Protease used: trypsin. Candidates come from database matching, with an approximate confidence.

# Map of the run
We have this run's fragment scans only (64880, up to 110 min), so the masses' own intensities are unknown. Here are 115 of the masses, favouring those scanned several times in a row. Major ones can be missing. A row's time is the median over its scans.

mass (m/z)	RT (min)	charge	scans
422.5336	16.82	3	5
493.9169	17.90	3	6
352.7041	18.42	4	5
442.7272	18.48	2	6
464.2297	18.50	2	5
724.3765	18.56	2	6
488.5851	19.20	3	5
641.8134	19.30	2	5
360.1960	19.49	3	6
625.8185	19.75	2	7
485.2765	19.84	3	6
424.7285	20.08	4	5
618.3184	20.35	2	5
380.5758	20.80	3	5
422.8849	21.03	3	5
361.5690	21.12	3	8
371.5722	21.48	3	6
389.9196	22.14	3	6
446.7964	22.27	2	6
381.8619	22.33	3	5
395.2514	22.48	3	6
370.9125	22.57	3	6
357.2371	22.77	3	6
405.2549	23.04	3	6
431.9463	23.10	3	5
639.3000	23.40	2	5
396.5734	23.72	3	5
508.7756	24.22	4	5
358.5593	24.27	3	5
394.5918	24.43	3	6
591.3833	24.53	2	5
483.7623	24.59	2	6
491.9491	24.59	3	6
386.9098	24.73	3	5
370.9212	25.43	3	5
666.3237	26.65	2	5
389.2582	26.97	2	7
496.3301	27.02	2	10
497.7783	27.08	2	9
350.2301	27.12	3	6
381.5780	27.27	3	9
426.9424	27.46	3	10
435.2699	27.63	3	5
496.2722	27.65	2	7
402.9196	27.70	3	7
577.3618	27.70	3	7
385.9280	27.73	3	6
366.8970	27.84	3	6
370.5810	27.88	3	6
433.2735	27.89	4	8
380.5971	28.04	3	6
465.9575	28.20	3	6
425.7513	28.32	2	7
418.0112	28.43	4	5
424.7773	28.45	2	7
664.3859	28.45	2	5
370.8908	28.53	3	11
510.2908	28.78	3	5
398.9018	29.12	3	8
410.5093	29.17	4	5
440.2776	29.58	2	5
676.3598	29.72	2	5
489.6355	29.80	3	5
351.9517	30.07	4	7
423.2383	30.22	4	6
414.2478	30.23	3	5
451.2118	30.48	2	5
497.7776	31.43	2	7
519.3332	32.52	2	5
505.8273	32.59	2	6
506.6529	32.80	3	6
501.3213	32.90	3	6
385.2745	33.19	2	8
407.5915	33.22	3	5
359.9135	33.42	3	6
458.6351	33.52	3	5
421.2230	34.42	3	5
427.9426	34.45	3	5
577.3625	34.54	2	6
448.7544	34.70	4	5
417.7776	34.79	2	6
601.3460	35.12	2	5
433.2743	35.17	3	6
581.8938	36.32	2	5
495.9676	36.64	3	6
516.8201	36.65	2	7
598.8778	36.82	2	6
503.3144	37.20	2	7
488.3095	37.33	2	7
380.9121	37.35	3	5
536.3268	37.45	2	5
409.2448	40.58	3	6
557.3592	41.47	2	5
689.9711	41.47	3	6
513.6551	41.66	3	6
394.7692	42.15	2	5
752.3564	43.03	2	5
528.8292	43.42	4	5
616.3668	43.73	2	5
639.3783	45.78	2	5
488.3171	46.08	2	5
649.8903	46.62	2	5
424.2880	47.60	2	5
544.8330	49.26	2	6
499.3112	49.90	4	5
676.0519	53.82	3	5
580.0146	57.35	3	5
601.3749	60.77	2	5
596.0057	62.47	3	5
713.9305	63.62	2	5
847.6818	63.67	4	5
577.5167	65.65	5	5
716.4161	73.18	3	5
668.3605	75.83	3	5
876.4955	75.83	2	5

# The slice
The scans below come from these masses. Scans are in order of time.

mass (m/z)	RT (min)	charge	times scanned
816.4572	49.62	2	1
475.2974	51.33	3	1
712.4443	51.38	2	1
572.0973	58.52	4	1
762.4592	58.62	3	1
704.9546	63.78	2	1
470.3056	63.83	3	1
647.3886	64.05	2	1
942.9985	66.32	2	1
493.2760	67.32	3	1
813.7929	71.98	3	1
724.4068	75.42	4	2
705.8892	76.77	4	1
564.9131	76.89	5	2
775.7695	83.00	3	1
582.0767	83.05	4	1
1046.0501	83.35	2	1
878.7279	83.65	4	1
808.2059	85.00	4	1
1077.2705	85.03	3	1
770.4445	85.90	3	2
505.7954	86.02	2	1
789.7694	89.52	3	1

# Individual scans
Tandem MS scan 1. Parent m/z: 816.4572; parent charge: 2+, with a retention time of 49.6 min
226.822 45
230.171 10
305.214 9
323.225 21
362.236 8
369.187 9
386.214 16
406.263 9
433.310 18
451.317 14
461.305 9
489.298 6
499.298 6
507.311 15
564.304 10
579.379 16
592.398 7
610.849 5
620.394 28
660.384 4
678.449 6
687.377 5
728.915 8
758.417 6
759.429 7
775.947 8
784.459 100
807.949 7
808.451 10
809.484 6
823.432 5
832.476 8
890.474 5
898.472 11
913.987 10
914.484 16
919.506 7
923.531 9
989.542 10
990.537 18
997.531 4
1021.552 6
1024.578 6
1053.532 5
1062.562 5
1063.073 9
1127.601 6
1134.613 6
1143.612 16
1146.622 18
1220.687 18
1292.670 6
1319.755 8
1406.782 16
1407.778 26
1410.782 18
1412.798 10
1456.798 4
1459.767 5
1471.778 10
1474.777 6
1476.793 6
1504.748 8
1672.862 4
Fragment assignments: [(451.317, "y1"), (579.379, "y2"), (678.449, "y3"), (809.484, "y4"), (923.531, "y5"), (1024.578, "y6"), (362.236, "b1"), (461.305, "b2"), (823.432, "b5"), (1053.532, "b7"), (759.429, "b5-CH4SO"), (890.474, "b6-CH4SO"), (989.542, "b7-CH4SO"), (433.310, "a2"), (784.459, "parent-CH4SO(2+)"), (807.949, "parent-NH3(2+)"), (305.214, "whole tag"), (808.451, "parent-NH3(2+) isotope")]
Call: (+304.21)-GVM(+15.99)TNMVQK(+304.21)
Certainty: 90%

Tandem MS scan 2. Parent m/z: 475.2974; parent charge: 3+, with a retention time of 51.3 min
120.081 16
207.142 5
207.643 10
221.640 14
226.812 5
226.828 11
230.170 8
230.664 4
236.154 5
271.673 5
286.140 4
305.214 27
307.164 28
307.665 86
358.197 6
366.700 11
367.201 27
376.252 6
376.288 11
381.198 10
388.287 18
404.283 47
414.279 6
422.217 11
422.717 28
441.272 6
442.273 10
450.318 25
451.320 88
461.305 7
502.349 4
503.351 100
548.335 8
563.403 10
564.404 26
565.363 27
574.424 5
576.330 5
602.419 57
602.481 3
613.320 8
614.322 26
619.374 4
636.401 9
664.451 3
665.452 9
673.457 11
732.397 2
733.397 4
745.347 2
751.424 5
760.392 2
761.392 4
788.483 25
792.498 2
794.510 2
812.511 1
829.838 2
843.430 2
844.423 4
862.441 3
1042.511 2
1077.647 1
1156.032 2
Fragment assignments: [(451.320, "y1"), (565.363, "y2"), (636.401, "y3"), (751.424, "y4"), (404.283, "b1"), (503.351, "b2"), (602.419, "b3"), (673.457, "b4"), (788.483, "b5"), (548.335, "y2-NH3"), (619.374, "y3-NH3"), (376.288, "a1"), (574.424, "a3"), (286.140, "int VAD"), (305.214, "whole tag")]
Call: (+304.21)-VVVADANK(+304.21)
Certainty: 99%
Likely also present: (+304.21)-HGDFTIK(+304.21), charge 3, m/z 475.95; its peaks: y2 564.404, b3 614.322, y3 665.452, b4 761.392, b5 862.441

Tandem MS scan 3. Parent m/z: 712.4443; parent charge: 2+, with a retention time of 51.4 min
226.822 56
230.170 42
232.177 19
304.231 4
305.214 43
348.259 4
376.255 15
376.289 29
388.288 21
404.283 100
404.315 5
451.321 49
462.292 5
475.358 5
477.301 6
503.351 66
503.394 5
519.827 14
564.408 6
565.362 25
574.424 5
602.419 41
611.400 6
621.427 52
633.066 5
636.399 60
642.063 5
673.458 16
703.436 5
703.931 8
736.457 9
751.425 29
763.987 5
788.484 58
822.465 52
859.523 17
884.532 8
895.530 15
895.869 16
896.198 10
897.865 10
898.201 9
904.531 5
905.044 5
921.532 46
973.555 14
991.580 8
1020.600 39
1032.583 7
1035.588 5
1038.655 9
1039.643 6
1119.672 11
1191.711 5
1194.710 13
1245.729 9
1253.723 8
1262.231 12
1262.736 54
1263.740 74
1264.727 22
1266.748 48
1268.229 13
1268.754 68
Same neutral mass as scan 2, in a different charge state and at about the same time. The peaks in common include scan 2's b2, b3, b4, b5, y1, y2, y3 and y4.
Fragment assignments: [(451.321, "y1"), (565.362, "y2"), (636.399, "y3"), (751.425, "y4"), (822.465, "y5"), (921.532, "y6"), (1020.600, "y7"), (404.283, "b1"), (503.351, "b2"), (602.419, "b3"), (673.458, "b4"), (788.484, "b5"), (859.523, "b6"), (973.555, "b7"), (376.289, "a1"), (475.358, "a2"), (574.424, "a3"), (703.436, "parent-H2O(2+)"), (703.931, "parent-NH3(2+)"), (305.214, "whole tag")]
Call: (+304.21)-VVVADANK(+304.21)
Certainty: 99%

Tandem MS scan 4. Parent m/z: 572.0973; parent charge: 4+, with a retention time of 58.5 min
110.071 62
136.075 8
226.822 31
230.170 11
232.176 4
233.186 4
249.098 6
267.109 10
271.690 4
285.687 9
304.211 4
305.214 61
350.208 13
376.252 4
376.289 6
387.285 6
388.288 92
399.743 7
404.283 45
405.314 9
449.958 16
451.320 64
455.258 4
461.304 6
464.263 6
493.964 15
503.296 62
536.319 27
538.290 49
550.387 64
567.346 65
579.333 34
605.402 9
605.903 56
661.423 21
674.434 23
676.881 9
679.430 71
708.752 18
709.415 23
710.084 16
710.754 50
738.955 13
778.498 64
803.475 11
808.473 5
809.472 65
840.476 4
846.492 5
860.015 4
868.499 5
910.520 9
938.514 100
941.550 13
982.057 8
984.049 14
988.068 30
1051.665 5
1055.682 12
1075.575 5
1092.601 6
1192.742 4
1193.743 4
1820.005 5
Fragment assignments: [(451.320, "y1"), (550.387, "y2"), (679.430, "y3"), (778.498, "y4"), (605.903, "y5(2+)"), (674.434, "y6(2+)"), (449.958, "y6(3+)"), (738.955, "y7(2+)"), (803.475, "y8(2+)"), (860.015, "y9(2+)"), (941.550, "y10(2+)"), (404.283, "b1"), (567.346, "b2"), (809.472, "b4"), (938.514, "b5"), (1075.575, "b6"), (538.290, "b6(2+)"), (503.296, "b7(3+)"), (536.319, "b8(3+)"), (868.499, "b9(2+)"), (579.333, "b9(3+)"), (661.423, "y3-H2O"), (376.289, "a1"), (910.520, "a5"), (249.098, "int EH-H2O"), (267.109, "int EH"), (110.071, "imm H"), (136.075, "imm Y"), (305.214, "whole tag")]
Call: (+304.21)-VYLEEHK(+304.21)VEVK(+304.21)
Certainty: 99%

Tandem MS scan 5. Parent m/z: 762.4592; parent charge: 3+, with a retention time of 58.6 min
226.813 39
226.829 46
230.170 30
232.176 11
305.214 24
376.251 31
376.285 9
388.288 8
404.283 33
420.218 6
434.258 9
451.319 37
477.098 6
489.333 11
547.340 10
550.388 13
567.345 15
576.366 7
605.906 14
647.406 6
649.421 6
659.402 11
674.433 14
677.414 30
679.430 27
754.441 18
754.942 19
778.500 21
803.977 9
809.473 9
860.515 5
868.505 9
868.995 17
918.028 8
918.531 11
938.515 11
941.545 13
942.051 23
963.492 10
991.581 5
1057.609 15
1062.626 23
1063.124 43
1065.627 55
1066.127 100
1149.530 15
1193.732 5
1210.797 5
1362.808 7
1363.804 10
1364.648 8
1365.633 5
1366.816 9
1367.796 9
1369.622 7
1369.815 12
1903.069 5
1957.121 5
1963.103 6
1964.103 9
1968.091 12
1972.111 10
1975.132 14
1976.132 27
Same neutral mass as scan 4, in a different charge state and at about the same time. The peaks in common include scan 4's b9(2+), y1, y2, y3, y4, y5(2+), y6(2+) and y10(2+).
Fragment assignments: [(451.319, "y1"), (550.388, "y2"), (679.430, "y3"), (778.500, "y4"), (1210.797, "y5"), (605.906, "y5(2+)"), (674.433, "y6(2+)"), (941.545, "y10(2+)"), (404.283, "b1"), (567.345, "b2"), (809.473, "b4"), (938.515, "b5"), (754.441, "b7(2+)"), (803.977, "b8(2+)"), (868.505, "b9(2+)"), (918.028, "b10(2+)"), (376.285, "a1"), (305.214, "whole tag"), (754.942, "b7(2+) isotope"), (918.531, "b10(2+) isotope"), (942.051, "y10(2+) isotope")]
Call: (+304.21)-VYLEEHK(+304.21)VEVK(+304.21)
Certainty: 99%

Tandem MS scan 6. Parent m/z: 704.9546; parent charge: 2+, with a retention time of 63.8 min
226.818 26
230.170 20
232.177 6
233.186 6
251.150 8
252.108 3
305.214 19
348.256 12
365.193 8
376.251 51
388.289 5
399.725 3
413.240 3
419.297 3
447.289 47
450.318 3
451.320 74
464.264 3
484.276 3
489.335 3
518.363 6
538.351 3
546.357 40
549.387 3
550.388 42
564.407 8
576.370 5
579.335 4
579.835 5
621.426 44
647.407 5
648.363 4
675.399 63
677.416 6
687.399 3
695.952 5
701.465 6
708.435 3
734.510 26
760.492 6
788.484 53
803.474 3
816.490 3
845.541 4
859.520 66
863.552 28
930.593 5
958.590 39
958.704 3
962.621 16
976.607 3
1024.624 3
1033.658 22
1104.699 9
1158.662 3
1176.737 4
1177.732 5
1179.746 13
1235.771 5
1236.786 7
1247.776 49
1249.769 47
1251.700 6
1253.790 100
Fragment assignments: [(451.320, "y1"), (550.388, "y2"), (621.426, "y3"), (734.510, "y4"), (863.552, "y5"), (962.621, "y6"), (1033.658, "y7"), (376.251, "b1"), (447.289, "b2"), (546.357, "b3"), (675.399, "b4"), (788.484, "b5"), (859.520, "b6"), (958.590, "b7"), (845.541, "y5-H2O"), (348.256, "a1"), (419.297, "a2"), (518.363, "a3"), (647.407, "a4"), (760.492, "a5"), (930.593, "a7"), (695.952, "parent-H2O(2+)"), (413.240, "int AVEL"), (305.214, "whole tag")]
Call: (+304.21)-AAVELAVK(+304.21)
Certainty: 99%

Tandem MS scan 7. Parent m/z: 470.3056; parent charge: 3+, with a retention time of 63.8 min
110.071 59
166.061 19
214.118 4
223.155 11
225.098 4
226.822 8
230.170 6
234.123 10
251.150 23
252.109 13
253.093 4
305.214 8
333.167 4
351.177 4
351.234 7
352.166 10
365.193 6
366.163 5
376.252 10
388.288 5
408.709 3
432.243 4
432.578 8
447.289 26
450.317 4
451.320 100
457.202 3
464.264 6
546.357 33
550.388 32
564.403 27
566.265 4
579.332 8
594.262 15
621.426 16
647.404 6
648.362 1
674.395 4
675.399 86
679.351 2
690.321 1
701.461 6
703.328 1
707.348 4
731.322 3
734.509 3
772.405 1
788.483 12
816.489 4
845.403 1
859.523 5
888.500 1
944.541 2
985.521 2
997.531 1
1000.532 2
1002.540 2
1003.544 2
Same neutral mass as scan 6, at another charge and at about the same time. The peaks in common include scan 6's b3, b4, b5, b6, y1, y2, y3 and y4.
Fragment assignments: [(451.320, "y1"), (550.388, "y2"), (621.426, "y3"), (734.509, "y4"), (376.252, "b1"), (447.289, "b2"), (546.357, "b3"), (675.399, "b4"), (788.483, "b5"), (859.523, "b6"), (647.404, "a4"), (305.214, "whole tag")]
Call: (+304.21)-AAVELAVK(+304.21)
Certainty: 99%

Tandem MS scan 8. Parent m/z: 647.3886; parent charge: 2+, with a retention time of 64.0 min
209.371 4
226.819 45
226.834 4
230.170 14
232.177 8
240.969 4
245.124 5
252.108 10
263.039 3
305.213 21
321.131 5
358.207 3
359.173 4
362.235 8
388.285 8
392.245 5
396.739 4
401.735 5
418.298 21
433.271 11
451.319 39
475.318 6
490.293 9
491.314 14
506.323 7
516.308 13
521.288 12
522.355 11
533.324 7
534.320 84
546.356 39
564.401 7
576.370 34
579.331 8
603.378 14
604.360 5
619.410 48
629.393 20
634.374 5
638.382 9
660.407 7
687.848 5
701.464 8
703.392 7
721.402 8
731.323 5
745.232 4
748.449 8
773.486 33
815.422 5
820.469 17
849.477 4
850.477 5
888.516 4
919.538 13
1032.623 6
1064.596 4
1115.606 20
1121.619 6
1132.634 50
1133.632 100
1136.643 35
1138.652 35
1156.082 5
Fragment assignments: [(660.407, "y6"), (773.486, "y7"), (888.516, "y8"), (521.288, "b2"), (634.374, "b3"), (721.402, "b4"), (820.469, "b5"), (919.538, "b6"), (1032.623, "b7"), (245.124, "y2-NH3"), (358.207, "y3-NH3"), (703.392, "b4-H2O"), (638.382, "parent-H2O(2+)"), (305.213, "whole tag")]
Call: (+304.21)-TDISVVLSR
Certainty: 90%

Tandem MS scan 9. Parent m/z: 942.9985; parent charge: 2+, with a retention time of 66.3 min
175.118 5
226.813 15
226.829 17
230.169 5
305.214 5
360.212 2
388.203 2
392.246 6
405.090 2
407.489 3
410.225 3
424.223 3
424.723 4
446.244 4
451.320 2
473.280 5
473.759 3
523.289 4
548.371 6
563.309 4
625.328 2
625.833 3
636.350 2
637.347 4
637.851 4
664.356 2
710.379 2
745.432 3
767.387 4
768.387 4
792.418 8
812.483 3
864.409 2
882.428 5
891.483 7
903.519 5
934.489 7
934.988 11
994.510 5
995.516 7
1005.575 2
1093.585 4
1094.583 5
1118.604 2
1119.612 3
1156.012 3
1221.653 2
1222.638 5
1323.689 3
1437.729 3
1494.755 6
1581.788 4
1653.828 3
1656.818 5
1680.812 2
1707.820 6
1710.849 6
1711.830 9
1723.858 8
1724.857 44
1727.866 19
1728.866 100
Fragment assignments: [(175.118, "y1"), (473.280, "y5"), (636.350, "y6"), (767.387, "y7"), (994.510, "y9"), (1093.585, "y10"), (1221.653, "y11"), (392.246, "b1"), (563.309, "b3"), (664.356, "b4"), (792.418, "b5"), (891.483, "b6"), (1118.604, "b8"), (1710.849, "b14"), (864.409, "y8-NH3"), (934.489, "parent-NH3(2+)"), (305.214, "whole tag"), (934.988, "parent-NH3(2+) isotope"), (1094.583, "y10 isotope"), (1119.612, "b8 isotope")]
Call: (+304.21)-SGNTQVLNMYGGLAR
Certainty: 99%

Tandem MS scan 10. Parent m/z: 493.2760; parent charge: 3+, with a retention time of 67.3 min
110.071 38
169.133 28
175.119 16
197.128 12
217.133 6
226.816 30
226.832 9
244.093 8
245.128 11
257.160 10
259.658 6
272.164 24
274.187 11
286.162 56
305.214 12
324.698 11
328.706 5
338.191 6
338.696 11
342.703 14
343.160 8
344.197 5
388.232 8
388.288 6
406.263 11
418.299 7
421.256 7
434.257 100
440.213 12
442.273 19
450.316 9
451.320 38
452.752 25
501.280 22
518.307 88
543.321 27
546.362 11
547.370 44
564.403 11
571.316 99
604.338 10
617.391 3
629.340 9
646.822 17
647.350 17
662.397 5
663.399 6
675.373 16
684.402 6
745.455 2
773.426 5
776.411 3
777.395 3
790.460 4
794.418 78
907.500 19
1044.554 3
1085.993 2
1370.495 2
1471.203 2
Fragment assignments: [(175.119, "y1"), (274.187, "y2"), (421.256, "y3"), (518.307, "y4"), (259.658, "y4(2+)"), (647.350, "y5"), (794.418, "y6"), (907.500, "y7"), (1044.554, "y8"), (434.257, "b1"), (571.316, "b2"), (286.162, "b2(2+)"), (684.402, "b3"), (342.703, "b3(2+)"), (257.160, "y2-NH3"), (501.280, "y4-NH3"), (629.340, "y5-H2O"), (776.411, "y6-H2O"), (777.395, "y6-NH3"), (406.263, "a1"), (543.321, "a2"), (217.133, "int PF-CO"), (245.128, "int PF"), (344.197, "int PFV"), (110.071, "imm H"), (305.214, "whole tag")]
Call: (+304.21)-EHIFEPFVR
Certainty: 99%

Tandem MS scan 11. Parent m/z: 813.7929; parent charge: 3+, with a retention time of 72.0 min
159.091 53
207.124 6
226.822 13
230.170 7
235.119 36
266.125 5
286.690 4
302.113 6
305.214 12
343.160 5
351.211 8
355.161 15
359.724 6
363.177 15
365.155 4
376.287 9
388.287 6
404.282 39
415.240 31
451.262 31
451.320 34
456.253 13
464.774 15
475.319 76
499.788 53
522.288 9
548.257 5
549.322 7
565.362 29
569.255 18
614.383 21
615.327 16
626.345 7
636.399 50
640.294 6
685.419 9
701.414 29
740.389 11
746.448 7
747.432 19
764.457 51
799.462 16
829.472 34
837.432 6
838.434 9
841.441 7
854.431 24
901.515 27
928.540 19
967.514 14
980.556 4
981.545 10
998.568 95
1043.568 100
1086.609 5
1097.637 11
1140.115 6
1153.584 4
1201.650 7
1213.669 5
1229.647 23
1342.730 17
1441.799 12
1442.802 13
Fragment assignments: [(451.320, "y1"), (565.362, "y2"), (636.399, "y3"), (764.457, "y4"), (901.515, "y5"), (451.262, "y5(2+)"), (998.568, "y6"), (499.788, "y6(2+)"), (1097.637, "y7"), (549.322, "y7(2+)"), (404.282, "b1"), (475.319, "b2"), (701.414, "b4"), (829.472, "b5"), (928.540, "b6"), (1043.568, "b7"), (1229.647, "b8"), (1342.730, "b9"), (1441.799, "b10"), (746.448, "y4-H2O"), (747.432, "y4-NH3"), (981.545, "y6-NH3"), (376.287, "a1"), (1201.650, "a8"), (207.124, "int PH-CO"), (235.119, "int PH"), (266.125, "int HQ"), (302.113, "int DW"), (343.160, "int QVD"), (355.161, "int PEQ"), (363.177, "int PHQ"), (548.257, "int PHQAN"), (569.255, "int PEQVD"), (159.091, "imm W"), (305.214, "whole tag"), (1442.802, "b10 isotope")]
Call: (+304.21)-VAPEQVDWIVPHQANK(+304.21)
Certainty: 99%

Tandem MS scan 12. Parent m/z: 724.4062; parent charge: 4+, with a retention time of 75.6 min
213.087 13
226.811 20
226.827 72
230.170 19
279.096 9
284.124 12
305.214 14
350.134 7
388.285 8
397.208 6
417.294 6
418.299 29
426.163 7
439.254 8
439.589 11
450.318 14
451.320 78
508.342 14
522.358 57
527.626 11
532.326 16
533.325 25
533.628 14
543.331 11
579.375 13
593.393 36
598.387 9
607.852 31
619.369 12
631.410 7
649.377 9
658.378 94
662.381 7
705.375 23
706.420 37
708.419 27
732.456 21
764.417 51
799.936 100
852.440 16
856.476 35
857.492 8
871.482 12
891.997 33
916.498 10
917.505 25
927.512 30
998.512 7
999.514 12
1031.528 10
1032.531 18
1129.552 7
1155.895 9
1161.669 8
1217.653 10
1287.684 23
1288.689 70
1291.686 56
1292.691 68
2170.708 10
Fragment assignments: [(451.320, "y1"), (522.358, "y2"), (593.393, "y3"), (708.419, "y4"), (871.482, "y5"), (543.331, "b4(2+)"), (607.852, "b5(2+)"), (658.378, "b6(2+)"), (764.417, "b8(2+)"), (799.936, "b9(2+)"), (856.476, "b10(2+)"), (891.997, "b11(2+)"), (927.512, "b12(2+)"), (649.377, "b6-H2O(2+)"), (213.087, "int PD"), (279.096, "int YD"), (284.124, "int PDA"), (350.134, "int YDA"), (397.208, "int PDAL"), (305.214, "whole tag")]
Call: (+304.21)-AK(+304.21)YNETPDALAALGYDAAK(+304.21)
Certainty: 99%

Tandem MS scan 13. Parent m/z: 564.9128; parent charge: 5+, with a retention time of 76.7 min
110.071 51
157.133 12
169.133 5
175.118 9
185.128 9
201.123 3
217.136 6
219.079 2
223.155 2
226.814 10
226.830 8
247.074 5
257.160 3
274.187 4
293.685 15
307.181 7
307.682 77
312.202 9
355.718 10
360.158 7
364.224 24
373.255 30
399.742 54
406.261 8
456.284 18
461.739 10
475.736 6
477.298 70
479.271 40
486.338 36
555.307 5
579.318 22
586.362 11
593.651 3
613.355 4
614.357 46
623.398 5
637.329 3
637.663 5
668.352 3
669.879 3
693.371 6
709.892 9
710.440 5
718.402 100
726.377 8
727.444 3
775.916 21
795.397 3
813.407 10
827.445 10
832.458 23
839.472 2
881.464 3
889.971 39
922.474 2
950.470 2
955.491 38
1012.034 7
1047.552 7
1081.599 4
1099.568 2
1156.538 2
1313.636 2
Fragment assignments: [(175.118, "y1"), (274.187, "y2"), (373.255, "y3"), (486.338, "y4"), (623.398, "y5"), (312.202, "y5(2+)"), (355.718, "y6(2+)"), (839.472, "y7"), (1081.599, "y9"), (669.879, "y11(2+)"), (718.402, "y12(2+)"), (479.271, "y12(3+)"), (775.916, "y13(2+)"), (832.458, "y14(2+)"), (555.307, "y14(3+)"), (889.971, "y15(2+)"), (593.651, "y15(3+)"), (955.491, "y16(2+)"), (637.329, "y16(3+)"), (1012.034, "y17(2+)"), (1047.552, "y18(2+)"), (406.261, "b1"), (477.298, "b2"), (614.357, "b3"), (307.682, "b3(2+)"), (727.444, "b4"), (364.224, "b4(2+)"), (399.742, "b5(2+)"), (456.284, "b6(2+)"), (579.318, "b8(2+)"), (693.371, "b10(2+)"), (1099.568, "b17(2+)"), (257.160, "y2-NH3"), (709.892, "y12-NH3(2+)"), (881.464, "y15-NH3(2+)"), (586.362, "a3"), (157.133, "int IA-CO"), (185.128, "int IA"), (219.079, "int MD-CO"), (247.074, "int MD"), (360.158, "int LMD"), (726.377, "int PTRLEE"), (110.071, "imm H"), (637.663, "y16(3+) isotope")]
Call: (+304.21)-TAHIALMDIDPTRLEESHIVVR
Certainty: 99%

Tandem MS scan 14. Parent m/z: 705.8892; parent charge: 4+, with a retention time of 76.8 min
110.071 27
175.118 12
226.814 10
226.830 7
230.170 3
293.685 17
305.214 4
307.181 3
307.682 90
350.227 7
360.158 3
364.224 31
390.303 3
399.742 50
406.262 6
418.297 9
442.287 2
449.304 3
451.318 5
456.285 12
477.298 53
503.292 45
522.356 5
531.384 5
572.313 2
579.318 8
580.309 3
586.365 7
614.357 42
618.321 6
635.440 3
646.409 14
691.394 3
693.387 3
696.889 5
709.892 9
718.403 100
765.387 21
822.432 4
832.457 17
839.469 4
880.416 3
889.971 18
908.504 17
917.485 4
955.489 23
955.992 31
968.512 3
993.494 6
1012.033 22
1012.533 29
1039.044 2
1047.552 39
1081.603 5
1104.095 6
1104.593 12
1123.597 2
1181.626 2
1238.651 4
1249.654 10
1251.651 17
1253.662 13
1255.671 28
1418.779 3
The same neutral mass as scan 13, in a different charge state and at about the same time. Recurring here: that scan's y7, y9, y12(2+), y14(2+), y15(2+), y16(2+), y17(2+) and y18(2+).
Fragment assignments: [(175.118, "y1"), (839.469, "y7"), (968.512, "y8"), (1081.603, "y9"), (718.403, "y12(2+)"), (832.457, "y14(2+)"), (889.971, "y15(2+)"), (955.489, "y16(2+)"), (1012.033, "y17(2+)"), (1047.552, "y18(2+)"), (1104.095, "y19(2+)"), (406.262, "b1"), (477.298, "b2"), (614.357, "b3"), (307.682, "b3(2+)"), (364.224, "b4(2+)"), (399.742, "b5(2+)"), (456.285, "b6(2+)"), (579.318, "b8(2+)"), (1418.779, "y12-NH3"), (709.892, "y12-NH3(2+)"), (1039.044, "y18-NH3(2+)"), (449.304, "a2"), (586.365, "a3"), (360.158, "int LMD"), (110.071, "imm H"), (305.214, "whole tag"), (955.992, "y16(2+) isotope"), (1012.533, "y17(2+) isotope"), (1104.593, "y19(2+) isotope")]
Call: (+304.21)-TAHIALMDIDPTRLEESHIVVR
Certainty: 99%

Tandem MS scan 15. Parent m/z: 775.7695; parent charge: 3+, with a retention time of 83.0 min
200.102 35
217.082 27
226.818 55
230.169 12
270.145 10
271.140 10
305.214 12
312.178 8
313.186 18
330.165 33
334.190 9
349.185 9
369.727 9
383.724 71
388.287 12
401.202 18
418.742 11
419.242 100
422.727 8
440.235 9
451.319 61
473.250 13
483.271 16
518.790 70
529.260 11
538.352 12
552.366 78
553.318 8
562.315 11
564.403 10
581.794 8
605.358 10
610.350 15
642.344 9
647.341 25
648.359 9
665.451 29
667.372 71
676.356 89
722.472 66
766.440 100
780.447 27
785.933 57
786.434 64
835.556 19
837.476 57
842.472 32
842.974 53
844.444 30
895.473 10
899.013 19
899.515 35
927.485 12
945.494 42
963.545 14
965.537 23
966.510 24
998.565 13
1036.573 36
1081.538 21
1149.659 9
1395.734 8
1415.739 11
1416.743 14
Fragment assignments: [(312.178, "y2"), (440.235, "y3"), (553.318, "y4"), (780.447, "y6"), (895.473, "y7"), (966.510, "y8"), (1081.538, "y9"), (785.933, "y11(2+)"), (842.472, "y12(2+)"), (899.013, "y13(2+)"), (998.565, "y15(2+)"), (217.082, "b2"), (330.165, "b3"), (401.202, "b4"), (529.260, "b5"), (642.344, "b6"), (305.214, "whole tag"), (786.434, "y11(2+) isotope"), (842.974, "y12(2+) isotope"), (899.515, "y13(2+) isotope")]
Call: TDIAQLLGK(+304.21)DADNLLQHR
Certainty: 99%

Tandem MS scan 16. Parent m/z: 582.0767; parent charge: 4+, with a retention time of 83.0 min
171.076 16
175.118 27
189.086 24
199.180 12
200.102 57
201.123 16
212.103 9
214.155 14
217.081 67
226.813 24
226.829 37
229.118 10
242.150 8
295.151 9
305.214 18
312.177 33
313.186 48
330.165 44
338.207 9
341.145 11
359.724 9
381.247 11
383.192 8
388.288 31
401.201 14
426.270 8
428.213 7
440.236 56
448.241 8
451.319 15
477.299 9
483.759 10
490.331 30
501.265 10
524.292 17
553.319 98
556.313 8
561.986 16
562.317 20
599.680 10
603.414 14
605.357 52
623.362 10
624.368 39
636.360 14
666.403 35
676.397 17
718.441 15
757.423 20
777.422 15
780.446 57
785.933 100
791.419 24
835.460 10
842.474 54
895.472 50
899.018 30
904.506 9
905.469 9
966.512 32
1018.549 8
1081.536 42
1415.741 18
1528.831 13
Same neutral mass as scan 15, at another charge and at about the same time. Recurring here: scan 15's y4, y6, y7, y8, y9, y11(2+), y12(2+) and y13(2+).
Fragment assignments: [(175.118, "y1"), (312.177, "y2"), (440.236, "y3"), (553.319, "y4"), (666.403, "y5"), (780.446, "y6"), (895.472, "y7"), (448.241, "y7(2+)"), (966.512, "y8"), (483.759, "y8(2+)"), (1081.536, "y9"), (757.423, "y10(2+)"), (785.933, "y11(2+)"), (524.292, "y11(3+)"), (842.474, "y12(2+)"), (561.986, "y12(3+)"), (899.018, "y13(2+)"), (599.680, "y13(3+)"), (217.081, "b2"), (330.165, "b3"), (401.201, "b4"), (295.151, "y2-NH3"), (777.422, "y11-NH3(2+)"), (383.192, "b4-H2O"), (189.086, "a2"), (200.102, "int AQ"), (201.123, "int DI-CO"), (214.155, "int QL-CO"), (229.118, "int DI"), (242.150, "int QL"), (313.186, "int IAQ"), (426.270, "int IAQL"), (428.213, "int DIAQ"), (490.331, "int GK(+304.21)"), (603.414, "int LGK(+304.21)"), (605.357, "int GK(+304.21)D"), (676.397, "int GK(+304.21)DA"), (718.441, "int LGK(+304.21)D"), (305.214, "whole tag"), (562.317, "y12(3+) isotope")]
Call: TDIAQLLGK(+304.21)DADNLLQHR
Certainty: 99%

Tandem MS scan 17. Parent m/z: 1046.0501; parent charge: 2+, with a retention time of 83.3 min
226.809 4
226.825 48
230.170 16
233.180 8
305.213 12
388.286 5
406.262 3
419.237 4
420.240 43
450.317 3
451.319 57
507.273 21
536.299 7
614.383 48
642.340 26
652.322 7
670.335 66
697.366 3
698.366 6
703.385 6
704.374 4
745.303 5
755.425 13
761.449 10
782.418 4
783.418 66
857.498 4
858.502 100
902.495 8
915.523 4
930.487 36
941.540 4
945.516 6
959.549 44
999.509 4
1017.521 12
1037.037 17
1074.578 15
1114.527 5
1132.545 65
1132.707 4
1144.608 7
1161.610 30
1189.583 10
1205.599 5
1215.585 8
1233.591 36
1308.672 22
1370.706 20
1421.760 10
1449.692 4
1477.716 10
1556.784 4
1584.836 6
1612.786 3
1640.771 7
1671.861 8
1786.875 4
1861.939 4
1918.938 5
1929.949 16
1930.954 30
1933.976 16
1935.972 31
Fragment assignments: [(451.319, "y1"), (614.383, "y2"), (761.449, "y3"), (858.502, "y4"), (959.549, "y5"), (1074.578, "y6"), (1161.610, "y7"), (1308.672, "y8"), (1421.760, "y9"), (1584.836, "y10"), (1671.861, "y11"), (420.240, "b1"), (507.273, "b2"), (670.335, "b3"), (783.418, "b4"), (930.487, "b5"), (1017.521, "b6"), (1132.545, "b7"), (1233.591, "b8"), (1477.716, "b10"), (1640.771, "b11"), (941.540, "y5-H2O"), (652.322, "b3-H2O"), (999.509, "b6-H2O"), (1114.527, "b7-H2O"), (1215.585, "b8-H2O"), (642.340, "a3"), (755.425, "a4"), (902.495, "a5"), (1205.599, "a8"), (1612.786, "a11"), (1037.037, "parent-H2O(2+)"), (305.213, "whole tag")]
Call: (+304.21)-DSYIFSDTPFYK(+304.21)
Certainty: 99%
Likely also present: (+304.21)-TMWPEAGAPGAFIAVDR, charge 2, m/z 1047.04; its peaks: y9 945.516, y12 1144.608, y14 1370.706, y15 1556.784

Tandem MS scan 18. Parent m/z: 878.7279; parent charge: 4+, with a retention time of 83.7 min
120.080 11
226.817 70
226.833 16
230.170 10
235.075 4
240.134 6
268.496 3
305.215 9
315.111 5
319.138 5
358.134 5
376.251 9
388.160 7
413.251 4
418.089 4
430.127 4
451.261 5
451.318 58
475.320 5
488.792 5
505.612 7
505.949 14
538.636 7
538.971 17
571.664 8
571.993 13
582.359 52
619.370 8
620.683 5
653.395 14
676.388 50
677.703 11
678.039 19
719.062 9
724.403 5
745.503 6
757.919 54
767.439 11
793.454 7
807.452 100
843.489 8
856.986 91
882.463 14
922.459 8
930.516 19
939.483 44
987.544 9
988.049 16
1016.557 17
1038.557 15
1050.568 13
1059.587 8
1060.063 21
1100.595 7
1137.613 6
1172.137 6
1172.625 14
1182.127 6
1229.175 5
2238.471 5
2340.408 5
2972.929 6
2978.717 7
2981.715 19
Fragment assignments: [(451.318, "y1"), (582.359, "y2"), (653.395, "y3"), (767.439, "y4"), (882.463, "y5"), (939.483, "y6"), (1038.557, "y7"), (376.251, "b1"), (475.320, "b2"), (676.388, "b7(2+)"), (757.919, "b8(2+)"), (807.452, "b9(2+)"), (856.986, "b10(2+)"), (930.516, "b11(2+)"), (987.544, "b12(2+)"), (1137.613, "b16(2+)"), (922.459, "y6-NH3"), (1050.568, "b14-H2O(2+)"), (1100.595, "b15-NH3(2+)"), (1172.625, "b17-NH3(2+)"), (319.138, "int FNG"), (358.134, "int GDNA"), (619.370, "int K(+304.21)AD"), (120.080, "imm F"), (305.215, "whole tag"), (988.049, "b12(2+) isotope")]
Call: (+304.21)-AVEEK(+304.21)ADYVVFNGSVGSLVGDNAMK(+304.21)
Certainty: 99%

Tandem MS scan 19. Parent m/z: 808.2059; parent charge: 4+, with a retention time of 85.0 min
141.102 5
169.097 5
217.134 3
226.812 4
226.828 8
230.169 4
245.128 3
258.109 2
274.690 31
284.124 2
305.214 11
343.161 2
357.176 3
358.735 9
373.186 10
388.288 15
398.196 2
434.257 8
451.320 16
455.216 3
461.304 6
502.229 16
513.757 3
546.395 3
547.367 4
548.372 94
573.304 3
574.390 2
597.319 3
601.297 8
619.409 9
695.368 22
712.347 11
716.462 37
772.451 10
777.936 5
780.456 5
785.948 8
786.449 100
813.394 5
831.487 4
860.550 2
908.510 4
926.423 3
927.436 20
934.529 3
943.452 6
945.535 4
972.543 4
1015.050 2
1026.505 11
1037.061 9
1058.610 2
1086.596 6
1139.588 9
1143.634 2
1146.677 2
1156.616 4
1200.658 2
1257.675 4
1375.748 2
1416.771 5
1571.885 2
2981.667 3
Fragment assignments: [(451.320, "y1"), (548.372, "y2"), (274.690, "y2(2+)"), (619.409, "y3"), (716.462, "y4"), (358.735, "y4(2+)"), (831.487, "y5"), (945.535, "y6"), (1058.610, "y7"), (434.257, "b1"), (597.319, "b2"), (712.347, "b3"), (813.394, "b4"), (927.436, "b5"), (1026.505, "b6"), (1139.588, "b7"), (1571.885, "b8"), (786.449, "b8(2+)"), (908.510, "b10(2+)"), (972.543, "b11(2+)"), (1037.061, "b12(2+)"), (1086.596, "b13(2+)"), (1257.675, "b16(2+)"), (777.936, "b8-NH3(2+)"), (141.102, "int PA-CO"), (169.097, "int PA"), (217.134, "int PF-CO"), (245.128, "int PF"), (258.109, "int QE"), (284.124, "int DPA"), (343.161, "int LND"), (357.176, "int QEV"), (373.186, "int PFQ"), (502.229, "int PFQE"), (546.395, "int LK(+304.21)"), (601.297, "int PFQEV"), (305.214, "whole tag")]
Call: (+304.21)-EYDTNVLK(+304.21)PFQEVLNDPAPK(+304.21)
Certainty: 99%

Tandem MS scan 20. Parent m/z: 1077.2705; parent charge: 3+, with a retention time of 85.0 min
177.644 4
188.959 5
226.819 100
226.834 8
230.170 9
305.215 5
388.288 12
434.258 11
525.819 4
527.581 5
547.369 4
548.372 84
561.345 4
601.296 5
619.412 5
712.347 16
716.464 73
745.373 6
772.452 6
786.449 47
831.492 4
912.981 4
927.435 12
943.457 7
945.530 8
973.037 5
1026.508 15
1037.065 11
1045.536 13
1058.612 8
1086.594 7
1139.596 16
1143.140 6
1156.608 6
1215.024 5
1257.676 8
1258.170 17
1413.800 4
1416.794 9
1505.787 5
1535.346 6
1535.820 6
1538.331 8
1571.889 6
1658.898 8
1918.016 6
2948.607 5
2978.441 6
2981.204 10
The same neutral mass as scan 19, at another charge and at about the same time. Recurring here: scan 19's b13(2+), b16(2+), y2, y3, y4, y5, y6 and y7.
Fragment assignments: [(548.372, "y2"), (619.412, "y3"), (716.464, "y4"), (831.492, "y5"), (945.530, "y6"), (1058.612, "y7"), (1658.898, "y12"), (434.258, "b1"), (712.347, "b3"), (927.435, "b5"), (1026.508, "b6"), (1139.596, "b7"), (1571.889, "b8"), (786.449, "b8(2+)"), (1037.065, "b12(2+)"), (1086.594, "b13(2+)"), (1143.140, "b14(2+)"), (1257.676, "b16(2+)"), (601.296, "int PFQEV"), (305.215, "whole tag"), (1258.170, "b16(2+) isotope")]
Call: (+304.21)-EYDTNVLK(+304.21)PFQEVLNDPAPK(+304.21)
Certainty: 99%

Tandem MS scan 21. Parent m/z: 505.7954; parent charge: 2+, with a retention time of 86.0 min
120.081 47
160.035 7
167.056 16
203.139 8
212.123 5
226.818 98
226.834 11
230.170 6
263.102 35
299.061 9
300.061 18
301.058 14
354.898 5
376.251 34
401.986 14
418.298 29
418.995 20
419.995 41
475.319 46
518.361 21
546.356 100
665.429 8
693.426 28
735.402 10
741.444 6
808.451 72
Fragment assignments: [(203.139, "y2"), (418.298, "b1"), (475.319, "b2"), (546.356, "b3"), (693.426, "b4"), (808.451, "b5"), (518.361, "a3"), (665.429, "a4"), (263.102, "int FD"), (120.081, "imm F")]
Call: (+304.21)-LGAFDAL
Certainty: 95%

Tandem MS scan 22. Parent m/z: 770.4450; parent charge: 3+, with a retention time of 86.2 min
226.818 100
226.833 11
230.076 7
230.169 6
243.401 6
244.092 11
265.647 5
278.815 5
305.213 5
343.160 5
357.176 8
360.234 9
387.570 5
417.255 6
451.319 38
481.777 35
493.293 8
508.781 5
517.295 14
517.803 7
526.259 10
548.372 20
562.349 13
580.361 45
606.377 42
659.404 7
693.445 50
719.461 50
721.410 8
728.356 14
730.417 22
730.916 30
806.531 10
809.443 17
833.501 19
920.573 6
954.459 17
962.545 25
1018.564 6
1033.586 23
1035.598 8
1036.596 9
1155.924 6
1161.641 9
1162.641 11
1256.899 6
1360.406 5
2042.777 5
Fragment assignments: [(451.319, "y1"), (580.361, "y2"), (693.445, "y3"), (806.531, "y4"), (920.573, "y5"), (1035.598, "y6"), (493.293, "b2"), (606.377, "b3"), (719.461, "b4"), (833.501, "b5"), (962.545, "b6"), (1033.586, "b7"), (1161.641, "b8"), (562.349, "y2-H2O"), (1018.564, "y6-NH3"), (230.076, "int DN"), (244.092, "int NE"), (343.160, "int LDN"), (357.176, "int LNE"), (305.213, "whole tag"), (1036.596, "y6 isotope"), (1162.641, "b8 isotope")]
Call: (+304.21)-TSILNEAQLDNLLEK(+304.21)
Certainty: 99%

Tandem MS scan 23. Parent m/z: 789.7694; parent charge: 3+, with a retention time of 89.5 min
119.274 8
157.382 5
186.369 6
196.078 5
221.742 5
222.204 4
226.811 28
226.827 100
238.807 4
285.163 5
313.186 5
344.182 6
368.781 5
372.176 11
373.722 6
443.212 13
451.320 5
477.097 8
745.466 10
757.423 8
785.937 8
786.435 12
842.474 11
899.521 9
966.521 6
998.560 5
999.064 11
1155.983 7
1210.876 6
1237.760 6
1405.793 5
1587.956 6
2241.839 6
Against scan 15, this peptide measures about 42.00 Da heavier. Recurring here: that scan's y8, y11(2+), y12(2+) and y15(2+). Moved by the same mass: scan 15's b4 to 443.212.
Fragment assignments: [(966.521, "y8"), (757.423, "y10(2+)"), (785.937, "y11(2+)"), (842.474, "y12(2+)"), (998.560, "y15(2+)"), (372.176, "b3"), (443.212, "b4"), (344.182, "a3"), (786.435, "y11(2+) isotope"), (999.064, "y15(2+) isotope")]
Call: (+42.01)-TDIAQLLGK(+304.21)DADNLLQHR
Certainty: 90%

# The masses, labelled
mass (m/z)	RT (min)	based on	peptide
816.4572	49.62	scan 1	(+304.21)-GVM(+15.99)TNMVQK(+304.21)
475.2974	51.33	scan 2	(+304.21)-VVVADANK(+304.21)
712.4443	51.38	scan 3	(+304.21)-VVVADANK(+304.21)
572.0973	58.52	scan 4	(+304.21)-VYLEEHK(+304.21)VEVK(+304.21)
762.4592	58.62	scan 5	(+304.21)-VYLEEHK(+304.21)VEVK(+304.21)
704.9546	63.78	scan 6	(+304.21)-AAVELAVK(+304.21)
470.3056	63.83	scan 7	(+304.21)-AAVELAVK(+304.21)
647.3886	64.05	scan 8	(+304.21)-TDISVVLSR
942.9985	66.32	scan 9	(+304.21)-SGNTQVLNMYGGLAR
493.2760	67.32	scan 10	(+304.21)-EHIFEPFVR
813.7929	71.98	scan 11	(+304.21)-VAPEQVDWIVPHQANK(+304.21)
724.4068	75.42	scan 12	(+304.21)-AK(+304.21)YNETPDALAALGYDAAK(+304.21)
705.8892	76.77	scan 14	(+304.21)-TAHIALMDIDPTRLEESHIVVR
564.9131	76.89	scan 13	(+304.21)-TAHIALMDIDPTRLEESHIVVR
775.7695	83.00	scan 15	TDIAQLLGK(+304.21)DADNLLQHR
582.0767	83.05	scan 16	TDIAQLLGK(+304.21)DADNLLQHR
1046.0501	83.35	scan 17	(+304.21)-DSYIFSDTPFYK(+304.21)
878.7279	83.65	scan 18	(+304.21)-AVEEK(+304.21)ADYVVFNGSVGSLVGDNAMK(+304.21)
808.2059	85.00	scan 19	(+304.21)-EYDTNVLK(+304.21)PFQEVLNDPAPK(+304.21)
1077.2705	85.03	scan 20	(+304.21)-EYDTNVLK(+304.21)PFQEVLNDPAPK(+304.21)
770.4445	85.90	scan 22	(+304.21)-TSILNEAQLDNLLEK(+304.21)
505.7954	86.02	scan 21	(+304.21)-LGAFDAL
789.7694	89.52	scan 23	(+42.01)-TDIAQLLGK(+304.21)DADNLLQHR